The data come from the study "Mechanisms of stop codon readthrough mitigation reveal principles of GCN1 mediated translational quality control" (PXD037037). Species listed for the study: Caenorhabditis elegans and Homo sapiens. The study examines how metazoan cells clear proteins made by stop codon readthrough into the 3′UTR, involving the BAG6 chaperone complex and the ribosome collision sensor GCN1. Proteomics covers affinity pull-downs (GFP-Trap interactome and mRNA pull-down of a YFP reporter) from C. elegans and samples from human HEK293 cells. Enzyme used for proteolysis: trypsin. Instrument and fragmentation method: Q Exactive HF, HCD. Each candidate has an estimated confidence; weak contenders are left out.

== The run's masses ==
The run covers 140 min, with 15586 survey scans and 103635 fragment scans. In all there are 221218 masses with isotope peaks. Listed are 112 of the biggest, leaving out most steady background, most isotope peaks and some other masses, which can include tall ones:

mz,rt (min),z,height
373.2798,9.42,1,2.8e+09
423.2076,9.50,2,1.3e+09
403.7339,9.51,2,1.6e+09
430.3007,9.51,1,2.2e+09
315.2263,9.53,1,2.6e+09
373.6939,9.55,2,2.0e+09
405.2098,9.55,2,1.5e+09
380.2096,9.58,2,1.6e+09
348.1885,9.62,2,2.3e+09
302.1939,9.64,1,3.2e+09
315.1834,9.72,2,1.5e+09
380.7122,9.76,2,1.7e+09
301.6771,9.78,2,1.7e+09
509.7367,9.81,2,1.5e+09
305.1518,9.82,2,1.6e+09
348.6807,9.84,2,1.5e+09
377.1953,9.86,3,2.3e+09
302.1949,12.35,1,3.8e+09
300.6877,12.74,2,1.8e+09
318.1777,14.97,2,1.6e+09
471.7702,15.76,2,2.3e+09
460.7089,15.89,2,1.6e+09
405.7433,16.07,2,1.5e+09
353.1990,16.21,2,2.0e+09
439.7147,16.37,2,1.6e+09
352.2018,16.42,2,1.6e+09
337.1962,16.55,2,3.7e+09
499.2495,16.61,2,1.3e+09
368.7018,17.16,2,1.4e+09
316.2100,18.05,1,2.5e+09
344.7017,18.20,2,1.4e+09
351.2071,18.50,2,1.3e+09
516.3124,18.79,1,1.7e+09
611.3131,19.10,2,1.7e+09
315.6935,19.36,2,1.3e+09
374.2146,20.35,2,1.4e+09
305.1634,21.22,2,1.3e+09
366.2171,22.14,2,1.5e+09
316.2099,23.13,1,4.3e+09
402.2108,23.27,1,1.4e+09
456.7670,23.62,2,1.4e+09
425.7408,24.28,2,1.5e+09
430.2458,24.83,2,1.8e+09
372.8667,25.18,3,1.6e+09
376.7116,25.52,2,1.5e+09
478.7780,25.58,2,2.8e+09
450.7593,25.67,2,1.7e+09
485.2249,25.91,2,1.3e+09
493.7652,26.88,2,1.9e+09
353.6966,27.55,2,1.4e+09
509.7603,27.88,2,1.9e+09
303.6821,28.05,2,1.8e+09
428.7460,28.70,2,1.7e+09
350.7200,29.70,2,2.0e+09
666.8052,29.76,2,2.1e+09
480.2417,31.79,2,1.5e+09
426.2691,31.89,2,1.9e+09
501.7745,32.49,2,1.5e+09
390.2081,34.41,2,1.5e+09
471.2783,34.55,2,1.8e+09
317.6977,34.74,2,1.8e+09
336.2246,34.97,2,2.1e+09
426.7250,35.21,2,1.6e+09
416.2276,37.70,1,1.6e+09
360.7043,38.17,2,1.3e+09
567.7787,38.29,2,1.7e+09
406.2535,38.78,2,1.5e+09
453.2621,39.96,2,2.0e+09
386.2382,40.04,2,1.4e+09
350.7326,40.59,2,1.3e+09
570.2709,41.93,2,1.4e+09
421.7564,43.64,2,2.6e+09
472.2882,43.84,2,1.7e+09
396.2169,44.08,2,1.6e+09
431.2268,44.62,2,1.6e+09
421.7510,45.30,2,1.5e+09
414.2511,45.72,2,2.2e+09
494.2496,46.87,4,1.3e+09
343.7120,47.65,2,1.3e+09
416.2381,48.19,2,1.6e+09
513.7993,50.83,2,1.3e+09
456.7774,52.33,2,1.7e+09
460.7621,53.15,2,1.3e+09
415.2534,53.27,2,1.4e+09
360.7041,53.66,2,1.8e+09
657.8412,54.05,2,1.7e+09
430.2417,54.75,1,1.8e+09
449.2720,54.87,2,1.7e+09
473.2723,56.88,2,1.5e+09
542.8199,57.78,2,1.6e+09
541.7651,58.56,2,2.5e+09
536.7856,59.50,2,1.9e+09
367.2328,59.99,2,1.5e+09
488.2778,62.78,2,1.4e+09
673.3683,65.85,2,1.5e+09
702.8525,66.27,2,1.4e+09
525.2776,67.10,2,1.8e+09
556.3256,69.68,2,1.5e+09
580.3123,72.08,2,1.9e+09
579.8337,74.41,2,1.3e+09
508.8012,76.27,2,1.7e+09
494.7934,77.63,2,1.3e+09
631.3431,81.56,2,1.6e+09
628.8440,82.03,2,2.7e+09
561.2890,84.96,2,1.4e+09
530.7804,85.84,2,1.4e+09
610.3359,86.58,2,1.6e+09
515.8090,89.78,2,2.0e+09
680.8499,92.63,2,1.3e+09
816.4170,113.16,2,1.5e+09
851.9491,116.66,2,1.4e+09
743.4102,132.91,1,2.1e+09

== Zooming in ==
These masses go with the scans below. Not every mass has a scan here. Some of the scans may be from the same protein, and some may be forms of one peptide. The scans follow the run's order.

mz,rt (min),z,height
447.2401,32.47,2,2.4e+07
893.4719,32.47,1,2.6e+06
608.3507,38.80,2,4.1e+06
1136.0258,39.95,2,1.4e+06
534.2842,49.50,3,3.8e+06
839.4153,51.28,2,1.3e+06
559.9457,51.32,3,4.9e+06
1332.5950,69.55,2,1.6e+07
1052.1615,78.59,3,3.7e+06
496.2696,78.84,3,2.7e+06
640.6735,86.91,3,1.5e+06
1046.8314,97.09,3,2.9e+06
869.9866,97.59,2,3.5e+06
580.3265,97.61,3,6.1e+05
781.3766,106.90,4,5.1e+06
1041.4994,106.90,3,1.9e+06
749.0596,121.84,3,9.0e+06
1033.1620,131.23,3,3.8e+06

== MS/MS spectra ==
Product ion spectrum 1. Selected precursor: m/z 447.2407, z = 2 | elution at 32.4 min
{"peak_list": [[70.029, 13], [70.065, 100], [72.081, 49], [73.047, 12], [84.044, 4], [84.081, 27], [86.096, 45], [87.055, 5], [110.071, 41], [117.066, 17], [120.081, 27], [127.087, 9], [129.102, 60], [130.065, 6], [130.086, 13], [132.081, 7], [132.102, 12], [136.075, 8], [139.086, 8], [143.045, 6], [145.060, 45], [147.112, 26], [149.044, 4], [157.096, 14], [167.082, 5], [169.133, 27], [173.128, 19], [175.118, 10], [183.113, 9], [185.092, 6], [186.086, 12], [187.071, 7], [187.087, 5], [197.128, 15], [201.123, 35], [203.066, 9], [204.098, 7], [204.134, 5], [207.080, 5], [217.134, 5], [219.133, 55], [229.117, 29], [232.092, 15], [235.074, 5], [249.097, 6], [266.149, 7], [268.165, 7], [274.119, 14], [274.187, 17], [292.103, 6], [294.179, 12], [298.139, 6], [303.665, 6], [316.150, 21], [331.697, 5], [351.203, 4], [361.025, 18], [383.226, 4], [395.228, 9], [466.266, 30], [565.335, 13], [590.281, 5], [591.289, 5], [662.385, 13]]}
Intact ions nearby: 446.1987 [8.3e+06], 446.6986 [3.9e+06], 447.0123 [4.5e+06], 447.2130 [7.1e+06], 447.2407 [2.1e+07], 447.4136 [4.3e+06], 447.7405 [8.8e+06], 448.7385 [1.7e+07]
Peak labels:
147.112  y1
294.179  y2
395.228  y3
466.266  y4
565.335  y5
662.385  y6
331.697  y6^2+
145.060  b2
232.092  b3
129.102  y1-H2O
130.086  y1-NH3
117.066  a2
204.098  a3
268.165  int PVA
70.065  P immonium
72.081  V immonium
84.081  K-NH3 immonium
120.081  F immonium
Matches:
* SGSPVATFK	0.99
From: Glutamate-rich WD repeat-containing protein 1 (GRWD1, Q9BQ67, Homo sapiens)

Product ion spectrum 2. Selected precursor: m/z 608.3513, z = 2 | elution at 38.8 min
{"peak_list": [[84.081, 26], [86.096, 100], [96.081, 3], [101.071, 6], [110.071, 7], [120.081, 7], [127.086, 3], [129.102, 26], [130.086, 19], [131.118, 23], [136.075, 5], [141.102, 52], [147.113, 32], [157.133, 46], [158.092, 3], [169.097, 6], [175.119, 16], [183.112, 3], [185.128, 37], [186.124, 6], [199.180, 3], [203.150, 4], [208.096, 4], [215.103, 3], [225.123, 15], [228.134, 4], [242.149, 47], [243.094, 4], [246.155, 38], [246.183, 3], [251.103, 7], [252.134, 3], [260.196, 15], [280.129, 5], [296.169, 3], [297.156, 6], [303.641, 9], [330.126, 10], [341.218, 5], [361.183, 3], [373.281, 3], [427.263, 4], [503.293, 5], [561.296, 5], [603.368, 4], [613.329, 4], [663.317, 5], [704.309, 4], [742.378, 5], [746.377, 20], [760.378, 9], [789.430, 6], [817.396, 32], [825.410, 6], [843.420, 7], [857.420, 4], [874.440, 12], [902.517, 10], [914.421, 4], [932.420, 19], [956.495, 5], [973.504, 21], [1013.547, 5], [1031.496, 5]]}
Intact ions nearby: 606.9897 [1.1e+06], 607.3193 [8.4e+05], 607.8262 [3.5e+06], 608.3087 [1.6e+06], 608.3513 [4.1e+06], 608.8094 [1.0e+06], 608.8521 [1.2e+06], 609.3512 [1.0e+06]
Peak labels:
147.113  y1
260.196  y2
373.281  y3
603.368  y5
789.430  y7
902.517  y8
427.263  b3
613.329  b5
742.378  b6
843.420  b7
956.495  b8
129.102  y1-H2O
130.086  y1-NH3
1013.547  y9-NH3
296.169  b2-H2O
297.156  b2-NH3
825.410  b7-H2O
84.081  K-NH3 immonium
86.096  L/I immonium
101.071  Q immonium
Matches:
* K[+57.0215]QLADETLLK	0.90
From: Lamin-B1 (LMNB1, P20700, Homo sapiens)

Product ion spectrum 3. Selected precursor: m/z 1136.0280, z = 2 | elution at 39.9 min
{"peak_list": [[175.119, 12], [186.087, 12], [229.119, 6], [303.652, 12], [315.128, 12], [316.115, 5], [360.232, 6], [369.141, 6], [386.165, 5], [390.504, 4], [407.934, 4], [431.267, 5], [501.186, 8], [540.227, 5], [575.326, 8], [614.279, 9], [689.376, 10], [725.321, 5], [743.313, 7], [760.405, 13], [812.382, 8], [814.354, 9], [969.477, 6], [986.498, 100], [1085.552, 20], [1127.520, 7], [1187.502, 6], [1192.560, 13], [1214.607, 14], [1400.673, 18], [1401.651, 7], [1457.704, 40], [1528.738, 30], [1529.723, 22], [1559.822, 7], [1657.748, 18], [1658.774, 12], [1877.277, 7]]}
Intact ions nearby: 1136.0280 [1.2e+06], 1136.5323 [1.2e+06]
Peak labels:
175.119  y1
360.232  y3
431.267  y4
575.326  y6
689.376  y7
760.405  y8
986.498  y10
1085.552  y11
1214.607  y12
1400.673  y14
1457.704  y15
1528.738  y16
1657.748  y17
186.087  b2
315.128  b3
386.165  b4
501.186  b5
614.279  b6
743.313  b7
814.354  b8
969.477  y10-NH3
369.141  b4-NH3
725.321  b7-H2O
1127.520  precursor-NH3^2+
229.119  int DL
316.115  int EAD
Matches:
* GQEADLEAGGEEVPEANGSAGKR	0.99
From: Cell growth-regulating nucleolar protein (LYAR, Q9NX58, Homo sapiens)

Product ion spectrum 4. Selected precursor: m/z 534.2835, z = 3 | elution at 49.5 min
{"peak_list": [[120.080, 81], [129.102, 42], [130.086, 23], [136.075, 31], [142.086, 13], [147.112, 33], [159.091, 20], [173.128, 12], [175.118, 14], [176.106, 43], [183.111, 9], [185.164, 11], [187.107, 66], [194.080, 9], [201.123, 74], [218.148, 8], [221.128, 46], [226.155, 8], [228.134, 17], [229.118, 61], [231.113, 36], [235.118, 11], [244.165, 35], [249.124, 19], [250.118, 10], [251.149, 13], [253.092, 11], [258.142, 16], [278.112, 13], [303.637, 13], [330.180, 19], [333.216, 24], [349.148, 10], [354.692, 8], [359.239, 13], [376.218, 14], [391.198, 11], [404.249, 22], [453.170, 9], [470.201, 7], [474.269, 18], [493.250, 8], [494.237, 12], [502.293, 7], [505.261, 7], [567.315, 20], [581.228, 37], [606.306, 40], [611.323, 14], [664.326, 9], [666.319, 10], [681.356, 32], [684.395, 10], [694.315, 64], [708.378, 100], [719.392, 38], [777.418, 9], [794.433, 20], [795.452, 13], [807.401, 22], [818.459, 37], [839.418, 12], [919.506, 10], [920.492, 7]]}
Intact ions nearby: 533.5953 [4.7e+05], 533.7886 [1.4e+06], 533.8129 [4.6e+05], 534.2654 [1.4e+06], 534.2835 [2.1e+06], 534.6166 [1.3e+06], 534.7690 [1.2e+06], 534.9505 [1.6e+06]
Peak labels:
147.112  y1
333.216  y2
404.249  y3
567.315  y4
681.356  y5
794.433  y6
453.170  b4
581.228  b5
694.315  b6
807.401  b7
920.492  b8
129.102  y1-H2O
130.086  y1-NH3
664.326  y5-NH3
777.418  y6-NH3
502.293  y8-NH3^2+
666.319  a6
349.148  int NYA
391.198  int LNY
494.237  int HDQL
136.075  Y immonium
Matches:
* AEHDQLLLNYAK[+58.0055]K	0.75
From: Lamin-B1 (LMNB1, P20700, Homo sapiens), if the peptide is right

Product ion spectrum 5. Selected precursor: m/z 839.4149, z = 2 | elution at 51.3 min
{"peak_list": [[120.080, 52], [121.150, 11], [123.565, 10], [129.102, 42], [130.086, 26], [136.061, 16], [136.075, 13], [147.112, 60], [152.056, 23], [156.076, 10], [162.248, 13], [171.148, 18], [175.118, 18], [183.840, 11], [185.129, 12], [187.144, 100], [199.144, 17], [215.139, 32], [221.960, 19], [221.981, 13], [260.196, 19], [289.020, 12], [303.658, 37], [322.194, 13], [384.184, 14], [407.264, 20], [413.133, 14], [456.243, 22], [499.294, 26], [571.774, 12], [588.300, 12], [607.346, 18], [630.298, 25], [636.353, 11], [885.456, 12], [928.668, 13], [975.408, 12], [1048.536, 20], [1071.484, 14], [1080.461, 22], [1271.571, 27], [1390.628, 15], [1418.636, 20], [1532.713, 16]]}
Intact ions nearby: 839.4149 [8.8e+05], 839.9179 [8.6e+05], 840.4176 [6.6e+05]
Peak labels:
147.112  y1
260.196  y2
407.264  y3
607.346  y5
1048.536  y9
199.144  b2
630.298  b5
1071.484  b9
571.774  b10^2+
1271.571  b11
1418.636  b12
129.102  y1-H2O
130.086  y1-NH3
171.148  a2
120.080  F immonium
Matches:
* VVC[+57.0215]RDPTQDAEFLK	0.99
From: Paraneoplastic antigen-like protein 8A (PNMA8A, Q86V59, Homo sapiens)

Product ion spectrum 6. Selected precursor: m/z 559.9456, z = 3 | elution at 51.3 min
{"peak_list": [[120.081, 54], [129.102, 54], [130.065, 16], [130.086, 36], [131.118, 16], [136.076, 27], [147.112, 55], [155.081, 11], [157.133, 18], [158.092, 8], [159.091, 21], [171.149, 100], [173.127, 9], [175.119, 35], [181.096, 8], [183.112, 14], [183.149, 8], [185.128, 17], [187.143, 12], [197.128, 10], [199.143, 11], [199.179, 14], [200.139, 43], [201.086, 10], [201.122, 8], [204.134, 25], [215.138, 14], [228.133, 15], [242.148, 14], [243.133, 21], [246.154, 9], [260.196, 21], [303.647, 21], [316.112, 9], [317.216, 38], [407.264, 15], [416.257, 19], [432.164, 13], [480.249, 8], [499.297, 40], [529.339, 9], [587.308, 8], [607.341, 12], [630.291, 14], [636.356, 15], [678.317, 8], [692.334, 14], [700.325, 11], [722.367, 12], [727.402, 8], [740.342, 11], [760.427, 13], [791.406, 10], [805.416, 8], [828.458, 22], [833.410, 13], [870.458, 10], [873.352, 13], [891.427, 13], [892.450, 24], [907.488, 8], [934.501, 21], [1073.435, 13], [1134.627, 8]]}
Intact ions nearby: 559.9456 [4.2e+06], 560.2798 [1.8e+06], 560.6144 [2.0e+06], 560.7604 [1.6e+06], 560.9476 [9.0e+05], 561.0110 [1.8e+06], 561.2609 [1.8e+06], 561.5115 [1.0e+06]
Same neutral mass as scan 5, at another charge and at about the same time. Shared peaks include that scan's b2, b5, y1, y2, y3 and y5.
Peak labels:
147.112  y1
260.196  y2
407.264  y3
204.134  y3^2+
607.341  y5
722.367  y6
740.342  y12^2+
199.143  b2
630.291  b5
129.102  y1-H2O
130.086  y1-NH3
833.410  y7-NH3
171.149  a2
316.112  int DAE
432.164  int C[+57.0215]RD
120.081  F immonium
Matches:
* VVC[+57.0215]RDPTQDAEFLK	0.99
From: Paraneoplastic antigen-like protein 8A (PNMA8A, Q86V59, Homo sapiens)

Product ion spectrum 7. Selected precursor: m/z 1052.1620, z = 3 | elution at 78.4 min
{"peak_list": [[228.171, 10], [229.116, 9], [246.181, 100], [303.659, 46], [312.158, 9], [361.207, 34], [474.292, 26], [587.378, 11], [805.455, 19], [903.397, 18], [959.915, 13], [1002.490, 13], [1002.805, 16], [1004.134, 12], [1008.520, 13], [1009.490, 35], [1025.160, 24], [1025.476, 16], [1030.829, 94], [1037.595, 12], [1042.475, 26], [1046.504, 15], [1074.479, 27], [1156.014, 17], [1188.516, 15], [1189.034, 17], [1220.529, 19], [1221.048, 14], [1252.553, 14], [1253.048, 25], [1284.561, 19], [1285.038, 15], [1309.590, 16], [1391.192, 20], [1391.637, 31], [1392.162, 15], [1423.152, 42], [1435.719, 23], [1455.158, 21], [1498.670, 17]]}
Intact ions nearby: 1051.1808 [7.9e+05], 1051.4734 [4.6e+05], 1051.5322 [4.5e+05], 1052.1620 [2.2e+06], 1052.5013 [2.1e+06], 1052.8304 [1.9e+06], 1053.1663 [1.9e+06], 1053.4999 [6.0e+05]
Peak labels:
246.181  y2
361.207  y3
474.292  y4
587.378  y5
903.397  b14^2+
1074.479  b17^2+
1156.014  b18^2+
1220.529  b19^2+
1284.561  b20^2+
1455.158  b23^2+
228.171  y2-H2O
1030.829  precursor-CH4SO^3+
1046.504  precursor-NH3^3+
Matches:
* EREM[+15.9949]AEIRDQM[+15.9949]QQQLNDYEQLLDVK	0.90
From: Lamin-B1 (LMNB1, P20700, Homo sapiens)

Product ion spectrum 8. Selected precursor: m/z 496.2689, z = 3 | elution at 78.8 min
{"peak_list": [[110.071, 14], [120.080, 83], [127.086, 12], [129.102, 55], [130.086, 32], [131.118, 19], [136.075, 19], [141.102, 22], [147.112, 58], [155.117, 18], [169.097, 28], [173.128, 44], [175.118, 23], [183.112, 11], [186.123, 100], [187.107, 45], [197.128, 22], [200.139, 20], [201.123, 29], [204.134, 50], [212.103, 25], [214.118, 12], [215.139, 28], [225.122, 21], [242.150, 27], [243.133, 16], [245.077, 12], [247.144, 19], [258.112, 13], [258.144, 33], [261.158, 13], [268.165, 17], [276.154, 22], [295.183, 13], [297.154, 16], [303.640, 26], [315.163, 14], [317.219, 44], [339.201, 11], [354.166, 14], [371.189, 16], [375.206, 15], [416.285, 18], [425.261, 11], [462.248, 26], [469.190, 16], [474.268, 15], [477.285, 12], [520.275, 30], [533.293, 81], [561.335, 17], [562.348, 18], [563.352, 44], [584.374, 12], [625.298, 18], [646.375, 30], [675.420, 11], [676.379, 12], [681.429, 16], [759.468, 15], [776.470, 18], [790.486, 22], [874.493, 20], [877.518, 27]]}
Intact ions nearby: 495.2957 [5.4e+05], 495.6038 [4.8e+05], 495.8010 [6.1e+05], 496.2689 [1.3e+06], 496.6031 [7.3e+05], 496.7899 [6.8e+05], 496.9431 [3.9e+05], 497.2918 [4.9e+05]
Peak labels:
147.112  y1
276.154  y2
462.248  y3
533.293  y4
646.375  y5
759.468  y6
874.493  y7
242.150  b2
371.189  b3
129.102  y1-H2O
130.086  y1-NH3
258.144  y2-H2O
225.122  b2-NH3
354.166  b3-NH3
Matches:
* IQELEDLLAK[+58.0055]EK	0.75
From: Lamin-B1 (LMNB1, P20700, Homo sapiens), if the peptide is right

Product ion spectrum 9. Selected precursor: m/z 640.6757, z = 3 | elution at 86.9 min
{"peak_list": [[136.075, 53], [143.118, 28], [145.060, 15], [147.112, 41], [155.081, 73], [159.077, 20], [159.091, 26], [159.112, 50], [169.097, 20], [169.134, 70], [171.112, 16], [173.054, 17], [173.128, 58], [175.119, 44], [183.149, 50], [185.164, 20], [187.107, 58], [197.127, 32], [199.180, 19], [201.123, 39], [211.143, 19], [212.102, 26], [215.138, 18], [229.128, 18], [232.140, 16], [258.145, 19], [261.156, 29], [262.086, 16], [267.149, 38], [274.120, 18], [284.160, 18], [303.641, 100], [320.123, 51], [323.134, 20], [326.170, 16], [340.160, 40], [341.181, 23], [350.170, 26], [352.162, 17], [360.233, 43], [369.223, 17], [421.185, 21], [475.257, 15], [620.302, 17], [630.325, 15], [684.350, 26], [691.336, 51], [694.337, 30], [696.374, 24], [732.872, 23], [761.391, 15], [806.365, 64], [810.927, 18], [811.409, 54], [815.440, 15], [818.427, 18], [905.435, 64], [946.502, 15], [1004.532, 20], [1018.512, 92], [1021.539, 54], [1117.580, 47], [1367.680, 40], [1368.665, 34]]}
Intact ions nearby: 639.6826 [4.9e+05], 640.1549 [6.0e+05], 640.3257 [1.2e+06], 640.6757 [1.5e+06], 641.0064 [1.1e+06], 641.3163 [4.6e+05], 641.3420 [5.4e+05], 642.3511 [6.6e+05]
Peak labels:
147.112  y1
360.233  y3
475.257  y4
691.336  y6
806.365  y7
905.435  y8
1018.512  y9
1117.580  y10
1367.680  y12
684.350  y12^2+
810.927  y15^2+
187.107  b2
229.128  y4-H2O^2+
169.097  b2-H2O
159.112  a2
258.145  int SLG
284.160  int PVS
341.181  int GPVS
350.170  int VSY
136.075  Y immonium
Matches:
* VSLGPVSYVLVDSEDGRK	0.99
From: Paraneoplastic antigen-like protein 8A (PNMA8A, Q86V59, Homo sapiens)

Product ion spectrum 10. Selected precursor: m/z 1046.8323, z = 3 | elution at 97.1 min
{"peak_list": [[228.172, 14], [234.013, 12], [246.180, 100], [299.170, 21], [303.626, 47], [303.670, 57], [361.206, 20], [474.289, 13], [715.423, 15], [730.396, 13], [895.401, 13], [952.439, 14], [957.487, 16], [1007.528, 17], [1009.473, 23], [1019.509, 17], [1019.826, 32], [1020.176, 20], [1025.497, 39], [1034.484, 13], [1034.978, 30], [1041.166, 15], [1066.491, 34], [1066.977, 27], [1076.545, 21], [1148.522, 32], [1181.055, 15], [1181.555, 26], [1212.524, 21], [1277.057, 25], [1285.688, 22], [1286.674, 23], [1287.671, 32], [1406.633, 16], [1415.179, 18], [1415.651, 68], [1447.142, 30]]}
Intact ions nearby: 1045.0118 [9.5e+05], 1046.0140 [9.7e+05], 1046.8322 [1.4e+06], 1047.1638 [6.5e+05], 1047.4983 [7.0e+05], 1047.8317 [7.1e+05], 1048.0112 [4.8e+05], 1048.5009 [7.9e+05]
Relative to scan 7, this peptide measures about 15.99 Da lighter. The peaks in common include that scan's y2, y3 and y4. Moved by the same mass, divided by the ion's charge: scan 7's b14^2+ to 895.401, b17^2+ to 1066.491, b19^2+ to 1212.524, b23^2+ to 1447.142.
Peak labels:
246.180  y2
361.206  y3
474.289  y4
715.423  y6
1007.528  y8
895.401  b14^2+
1066.491  b17^2+
1212.524  b19^2+
1447.142  b23^2+
1025.497  precursor-CH4SO^3+
1041.166  precursor-NH3^3+
Matches:
* EREMAEIRDQM[+15.9949]QQQLNDYEQLLDVK	0.55
* EREM[+15.9949]AEIRDQMQQQLNDYEQLLDVK	0.35
The fragments leave the site open.
From: Lamin-B1 (LMNB1, P20700, Homo sapiens)

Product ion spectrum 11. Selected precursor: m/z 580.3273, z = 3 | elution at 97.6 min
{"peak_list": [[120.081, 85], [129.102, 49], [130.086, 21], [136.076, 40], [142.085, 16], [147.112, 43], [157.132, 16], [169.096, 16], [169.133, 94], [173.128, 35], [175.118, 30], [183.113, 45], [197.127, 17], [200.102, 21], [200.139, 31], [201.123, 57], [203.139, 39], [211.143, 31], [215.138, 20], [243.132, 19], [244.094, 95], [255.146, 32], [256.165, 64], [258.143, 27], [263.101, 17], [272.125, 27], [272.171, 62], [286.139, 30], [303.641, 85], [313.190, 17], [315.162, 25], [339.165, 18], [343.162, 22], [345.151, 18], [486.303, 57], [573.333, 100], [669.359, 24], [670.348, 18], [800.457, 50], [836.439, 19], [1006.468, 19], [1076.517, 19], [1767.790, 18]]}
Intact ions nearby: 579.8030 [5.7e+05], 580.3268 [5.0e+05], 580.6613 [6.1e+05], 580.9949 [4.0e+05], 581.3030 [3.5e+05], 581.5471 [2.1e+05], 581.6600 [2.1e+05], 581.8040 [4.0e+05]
Peak labels:
175.118  y1
272.171  y2
486.303  y4
573.333  y5
800.457  y7
256.165  b3
255.146  y2-NH3
244.094  int GEG
286.139  int EVG
343.162  int VGEG
Matches:
* AALIEVGEGVNLSTIPR	0.90
From: Paraneoplastic antigen-like protein 8A (PNMA8A, Q86V59, Homo sapiens)

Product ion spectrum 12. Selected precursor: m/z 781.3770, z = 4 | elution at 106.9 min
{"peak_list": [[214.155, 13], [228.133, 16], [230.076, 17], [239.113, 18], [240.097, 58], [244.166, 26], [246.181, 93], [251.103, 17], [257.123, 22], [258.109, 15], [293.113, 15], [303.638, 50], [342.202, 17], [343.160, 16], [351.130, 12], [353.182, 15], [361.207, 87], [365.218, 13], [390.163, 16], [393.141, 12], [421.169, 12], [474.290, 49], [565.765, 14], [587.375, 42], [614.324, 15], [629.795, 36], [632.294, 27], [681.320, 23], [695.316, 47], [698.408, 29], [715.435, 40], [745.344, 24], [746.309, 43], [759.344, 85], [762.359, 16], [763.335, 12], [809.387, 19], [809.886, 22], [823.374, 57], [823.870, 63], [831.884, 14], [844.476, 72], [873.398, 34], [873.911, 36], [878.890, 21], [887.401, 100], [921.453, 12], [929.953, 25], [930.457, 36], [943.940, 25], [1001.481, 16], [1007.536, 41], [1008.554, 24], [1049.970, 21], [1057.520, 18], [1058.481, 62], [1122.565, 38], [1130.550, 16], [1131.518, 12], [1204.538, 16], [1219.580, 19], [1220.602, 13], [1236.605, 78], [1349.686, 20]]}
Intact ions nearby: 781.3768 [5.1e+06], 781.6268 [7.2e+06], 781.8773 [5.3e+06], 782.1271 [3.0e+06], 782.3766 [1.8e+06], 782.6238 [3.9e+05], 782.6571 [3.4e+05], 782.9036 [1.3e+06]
Against scan 7, the neutral mass is about 31.99 Da lighter. Shared peaks include scan 7's y2, y3, y4 and y5. Shifted by that mass, divided by the ion's charge: scan 7's b14^2+ to 887.401, b17^2+ to 1058.481, b19^2+ to 1204.538.
Peak labels:
246.181  y2
361.207  y3
474.290  y4
587.375  y5
715.435  y6
844.476  y7
1007.536  y8
1122.565  y9
1236.605  y10
1349.686  y11
746.309  b6
565.765  b9^2+
629.795  b10^2+
695.316  b11^2+
759.344  b12^2+
823.374  b13^2+
887.401  b14^2+
943.940  b15^2+
1058.481  b17^2+
1204.538  b19^2+
698.408  y6-NH3
1219.580  y10-NH3
878.890  b14-NH3^2+
1049.970  b17-NH3^2+
228.133  int LN
230.076  int ND
240.097  int EQ-H2O
257.123  int QQ
258.109  int EQ
293.113  int YE
342.202  int LLD
343.160  int LND
393.141  int NDY
421.169  int YEQ
823.870  b13^2+ isotope
Matches:
* EREMAEIRDQMQQQLNDYEQLLDVK	0.99
From: Lamin-B1 (LMNB1, P20700, Homo sapiens)

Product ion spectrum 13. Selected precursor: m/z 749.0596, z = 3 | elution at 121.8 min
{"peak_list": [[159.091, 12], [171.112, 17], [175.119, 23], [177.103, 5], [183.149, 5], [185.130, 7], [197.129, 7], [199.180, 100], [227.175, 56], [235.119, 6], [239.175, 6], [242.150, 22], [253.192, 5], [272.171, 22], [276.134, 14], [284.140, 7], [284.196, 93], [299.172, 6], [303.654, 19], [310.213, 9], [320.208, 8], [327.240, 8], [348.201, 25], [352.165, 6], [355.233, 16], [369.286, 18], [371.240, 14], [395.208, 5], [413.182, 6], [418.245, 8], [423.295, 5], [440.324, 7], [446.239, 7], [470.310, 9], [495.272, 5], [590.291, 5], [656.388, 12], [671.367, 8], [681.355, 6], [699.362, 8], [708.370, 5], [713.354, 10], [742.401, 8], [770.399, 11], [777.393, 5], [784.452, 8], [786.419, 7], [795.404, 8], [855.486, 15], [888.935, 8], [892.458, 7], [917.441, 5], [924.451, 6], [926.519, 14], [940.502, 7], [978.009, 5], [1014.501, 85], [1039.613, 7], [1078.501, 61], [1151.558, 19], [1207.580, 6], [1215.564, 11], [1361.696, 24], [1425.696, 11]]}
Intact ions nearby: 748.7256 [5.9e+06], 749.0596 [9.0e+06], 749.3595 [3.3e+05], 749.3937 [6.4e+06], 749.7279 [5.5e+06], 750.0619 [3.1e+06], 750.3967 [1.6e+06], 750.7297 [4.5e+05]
Peak labels:
175.119  y1
590.291  y5
1078.501  y9
1215.564  y10
1425.696  y12
713.354  y12^2+
888.935  y15^2+
924.451  y16^2+
227.175  b2
284.196  b3
1014.501  y9-CH4SO
1151.558  y10-CH4SO
1361.696  y12-CH4SO
681.355  y12-CH4SO^2+
199.180  a2
242.150  int GLA
276.134  int AGF
299.172  int GLAG
348.201  int PLH
352.165  int GFF
355.233  int LGLA
495.272  int FPLH
Matches:
* LLGLAGFFPLHPMM[+15.9949]ITNAER with an M+1 precursor	0.60
* LLGLAGFFPLHPM[+15.9949]MITNAER with an M+1 precursor	0.30
The fragments leave the site open.
From: Small ribosomal subunit protein bS16m (MRPS16, Q9Y3D3, Homo sapiens)

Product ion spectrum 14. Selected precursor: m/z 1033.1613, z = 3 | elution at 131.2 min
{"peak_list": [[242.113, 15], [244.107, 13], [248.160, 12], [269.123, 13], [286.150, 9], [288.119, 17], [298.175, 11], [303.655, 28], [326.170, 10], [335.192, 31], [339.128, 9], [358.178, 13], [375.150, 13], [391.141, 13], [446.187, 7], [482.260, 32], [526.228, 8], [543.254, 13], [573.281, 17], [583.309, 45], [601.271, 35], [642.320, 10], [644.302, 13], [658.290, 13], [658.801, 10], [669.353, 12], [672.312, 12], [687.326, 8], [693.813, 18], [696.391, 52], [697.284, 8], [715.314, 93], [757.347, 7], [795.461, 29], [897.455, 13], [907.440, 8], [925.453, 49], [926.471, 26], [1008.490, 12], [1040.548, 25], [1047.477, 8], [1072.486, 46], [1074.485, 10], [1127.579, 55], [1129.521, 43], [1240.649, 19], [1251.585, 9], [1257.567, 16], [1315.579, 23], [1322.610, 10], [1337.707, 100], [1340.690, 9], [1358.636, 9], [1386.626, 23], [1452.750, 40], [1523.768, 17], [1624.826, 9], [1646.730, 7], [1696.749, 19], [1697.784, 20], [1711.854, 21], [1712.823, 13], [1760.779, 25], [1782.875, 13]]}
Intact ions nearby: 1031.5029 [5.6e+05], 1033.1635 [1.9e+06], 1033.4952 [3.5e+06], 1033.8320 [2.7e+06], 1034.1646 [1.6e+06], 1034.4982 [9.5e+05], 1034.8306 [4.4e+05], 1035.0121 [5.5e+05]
Peak labels:
248.160  y2
335.192  y3
482.260  y4
583.309  y5
696.391  y6
795.461  y7
1040.548  y9
1127.579  y10
1240.649  y11
1337.707  y12
669.353  y12^2+
1452.750  y13
1523.768  y14
1624.826  y15
1711.854  y16
1782.875  y17
286.150  b2
601.271  b4
715.314  b5
925.453  b7
1072.486  b8
1129.521  b9
1315.579  b10
658.290  b10^2+
1386.626  b11
693.813  b11^2+
1760.779  b15
269.123  b2-NH3
907.440  b7-H2O
1008.490  b8-CH4SO
1251.585  b10-CH4SO
573.281  a4
897.455  a7
1358.636  a11
244.107  int GW
288.119  int TAD
298.175  int PLS
326.170  int DPL
358.178  int PLM[+15.9949]
375.150  int STAD
391.141  int M[+15.9949]GW
672.312  int PLM[+15.9949]GWA
Matches:
* ERWENPLM[+15.9949]GWASTADPLSNMVLTFSTK	0.99
From: NADH dehydrogenase [ubiquinone] iron-sulfur protein 4, mitochondrial (NDUFS4, O43181, Homo sapiens)

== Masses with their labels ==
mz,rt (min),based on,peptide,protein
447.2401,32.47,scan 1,SGSPVATFK,GRWD1
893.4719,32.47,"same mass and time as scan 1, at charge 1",SGSPVATFK,GRWD1
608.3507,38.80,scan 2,K[+57.0215]QLADETLLK,LMNB1
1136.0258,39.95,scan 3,GQEADLEAGGEEVPEANGSAGKR,LYAR
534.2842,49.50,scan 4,AEHDQLLLNYAK[+58.0055]K (uncertain),"LMNB1, if the peptide is right"
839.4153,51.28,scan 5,VVC[+57.0215]RDPTQDAEFLK,PNMA8A
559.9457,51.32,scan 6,VVC[+57.0215]RDPTQDAEFLK,PNMA8A
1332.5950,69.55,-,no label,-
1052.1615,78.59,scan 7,EREM[+15.9949]AEIRDQM[+15.9949]QQQLNDYEQLLDVK,LMNB1
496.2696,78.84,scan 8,IQELEDLLAK[+58.0055]EK (uncertain),"LMNB1, if the peptide is right"
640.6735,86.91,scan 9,VSLGPVSYVLVDSEDGRK,PNMA8A
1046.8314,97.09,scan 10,EREMAEIRDQM[+15.9949]QQQLNDYEQLLDVK (site uncertain),LMNB1
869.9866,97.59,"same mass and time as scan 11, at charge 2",AALIEVGEGVNLSTIPR,PNMA8A
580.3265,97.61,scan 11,AALIEVGEGVNLSTIPR,PNMA8A
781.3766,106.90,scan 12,EREMAEIRDQMQQQLNDYEQLLDVK,LMNB1
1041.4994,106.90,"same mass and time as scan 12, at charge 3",EREMAEIRDQMQQQLNDYEQLLDVK,LMNB1
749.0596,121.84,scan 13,LLGLAGFFPLHPMM[+15.9949]ITNAER with an M+1 precursor (site uncertain),MRPS16
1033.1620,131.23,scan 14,ERWENPLM[+15.9949]GWASTADPLSNMVLTFSTK,NDUFS4

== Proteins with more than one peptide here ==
- Scans 2, 7, 10 and 12: 2 peptides of Lamin-B1 (LMNB1, P20700, Homo sapiens). These scans cover residues 182-191 and 343-367 of its 586 residues. Scans 4 and 8 may belong here too.
- Scans 5, 6, 9 and 11: 3 peptides of Paraneoplastic antigen-like protein 8A (PNMA8A, Q86V59, Homo sapiens). These scans cover residues 68-84, 95-108 and 367-384 of its 439 residues.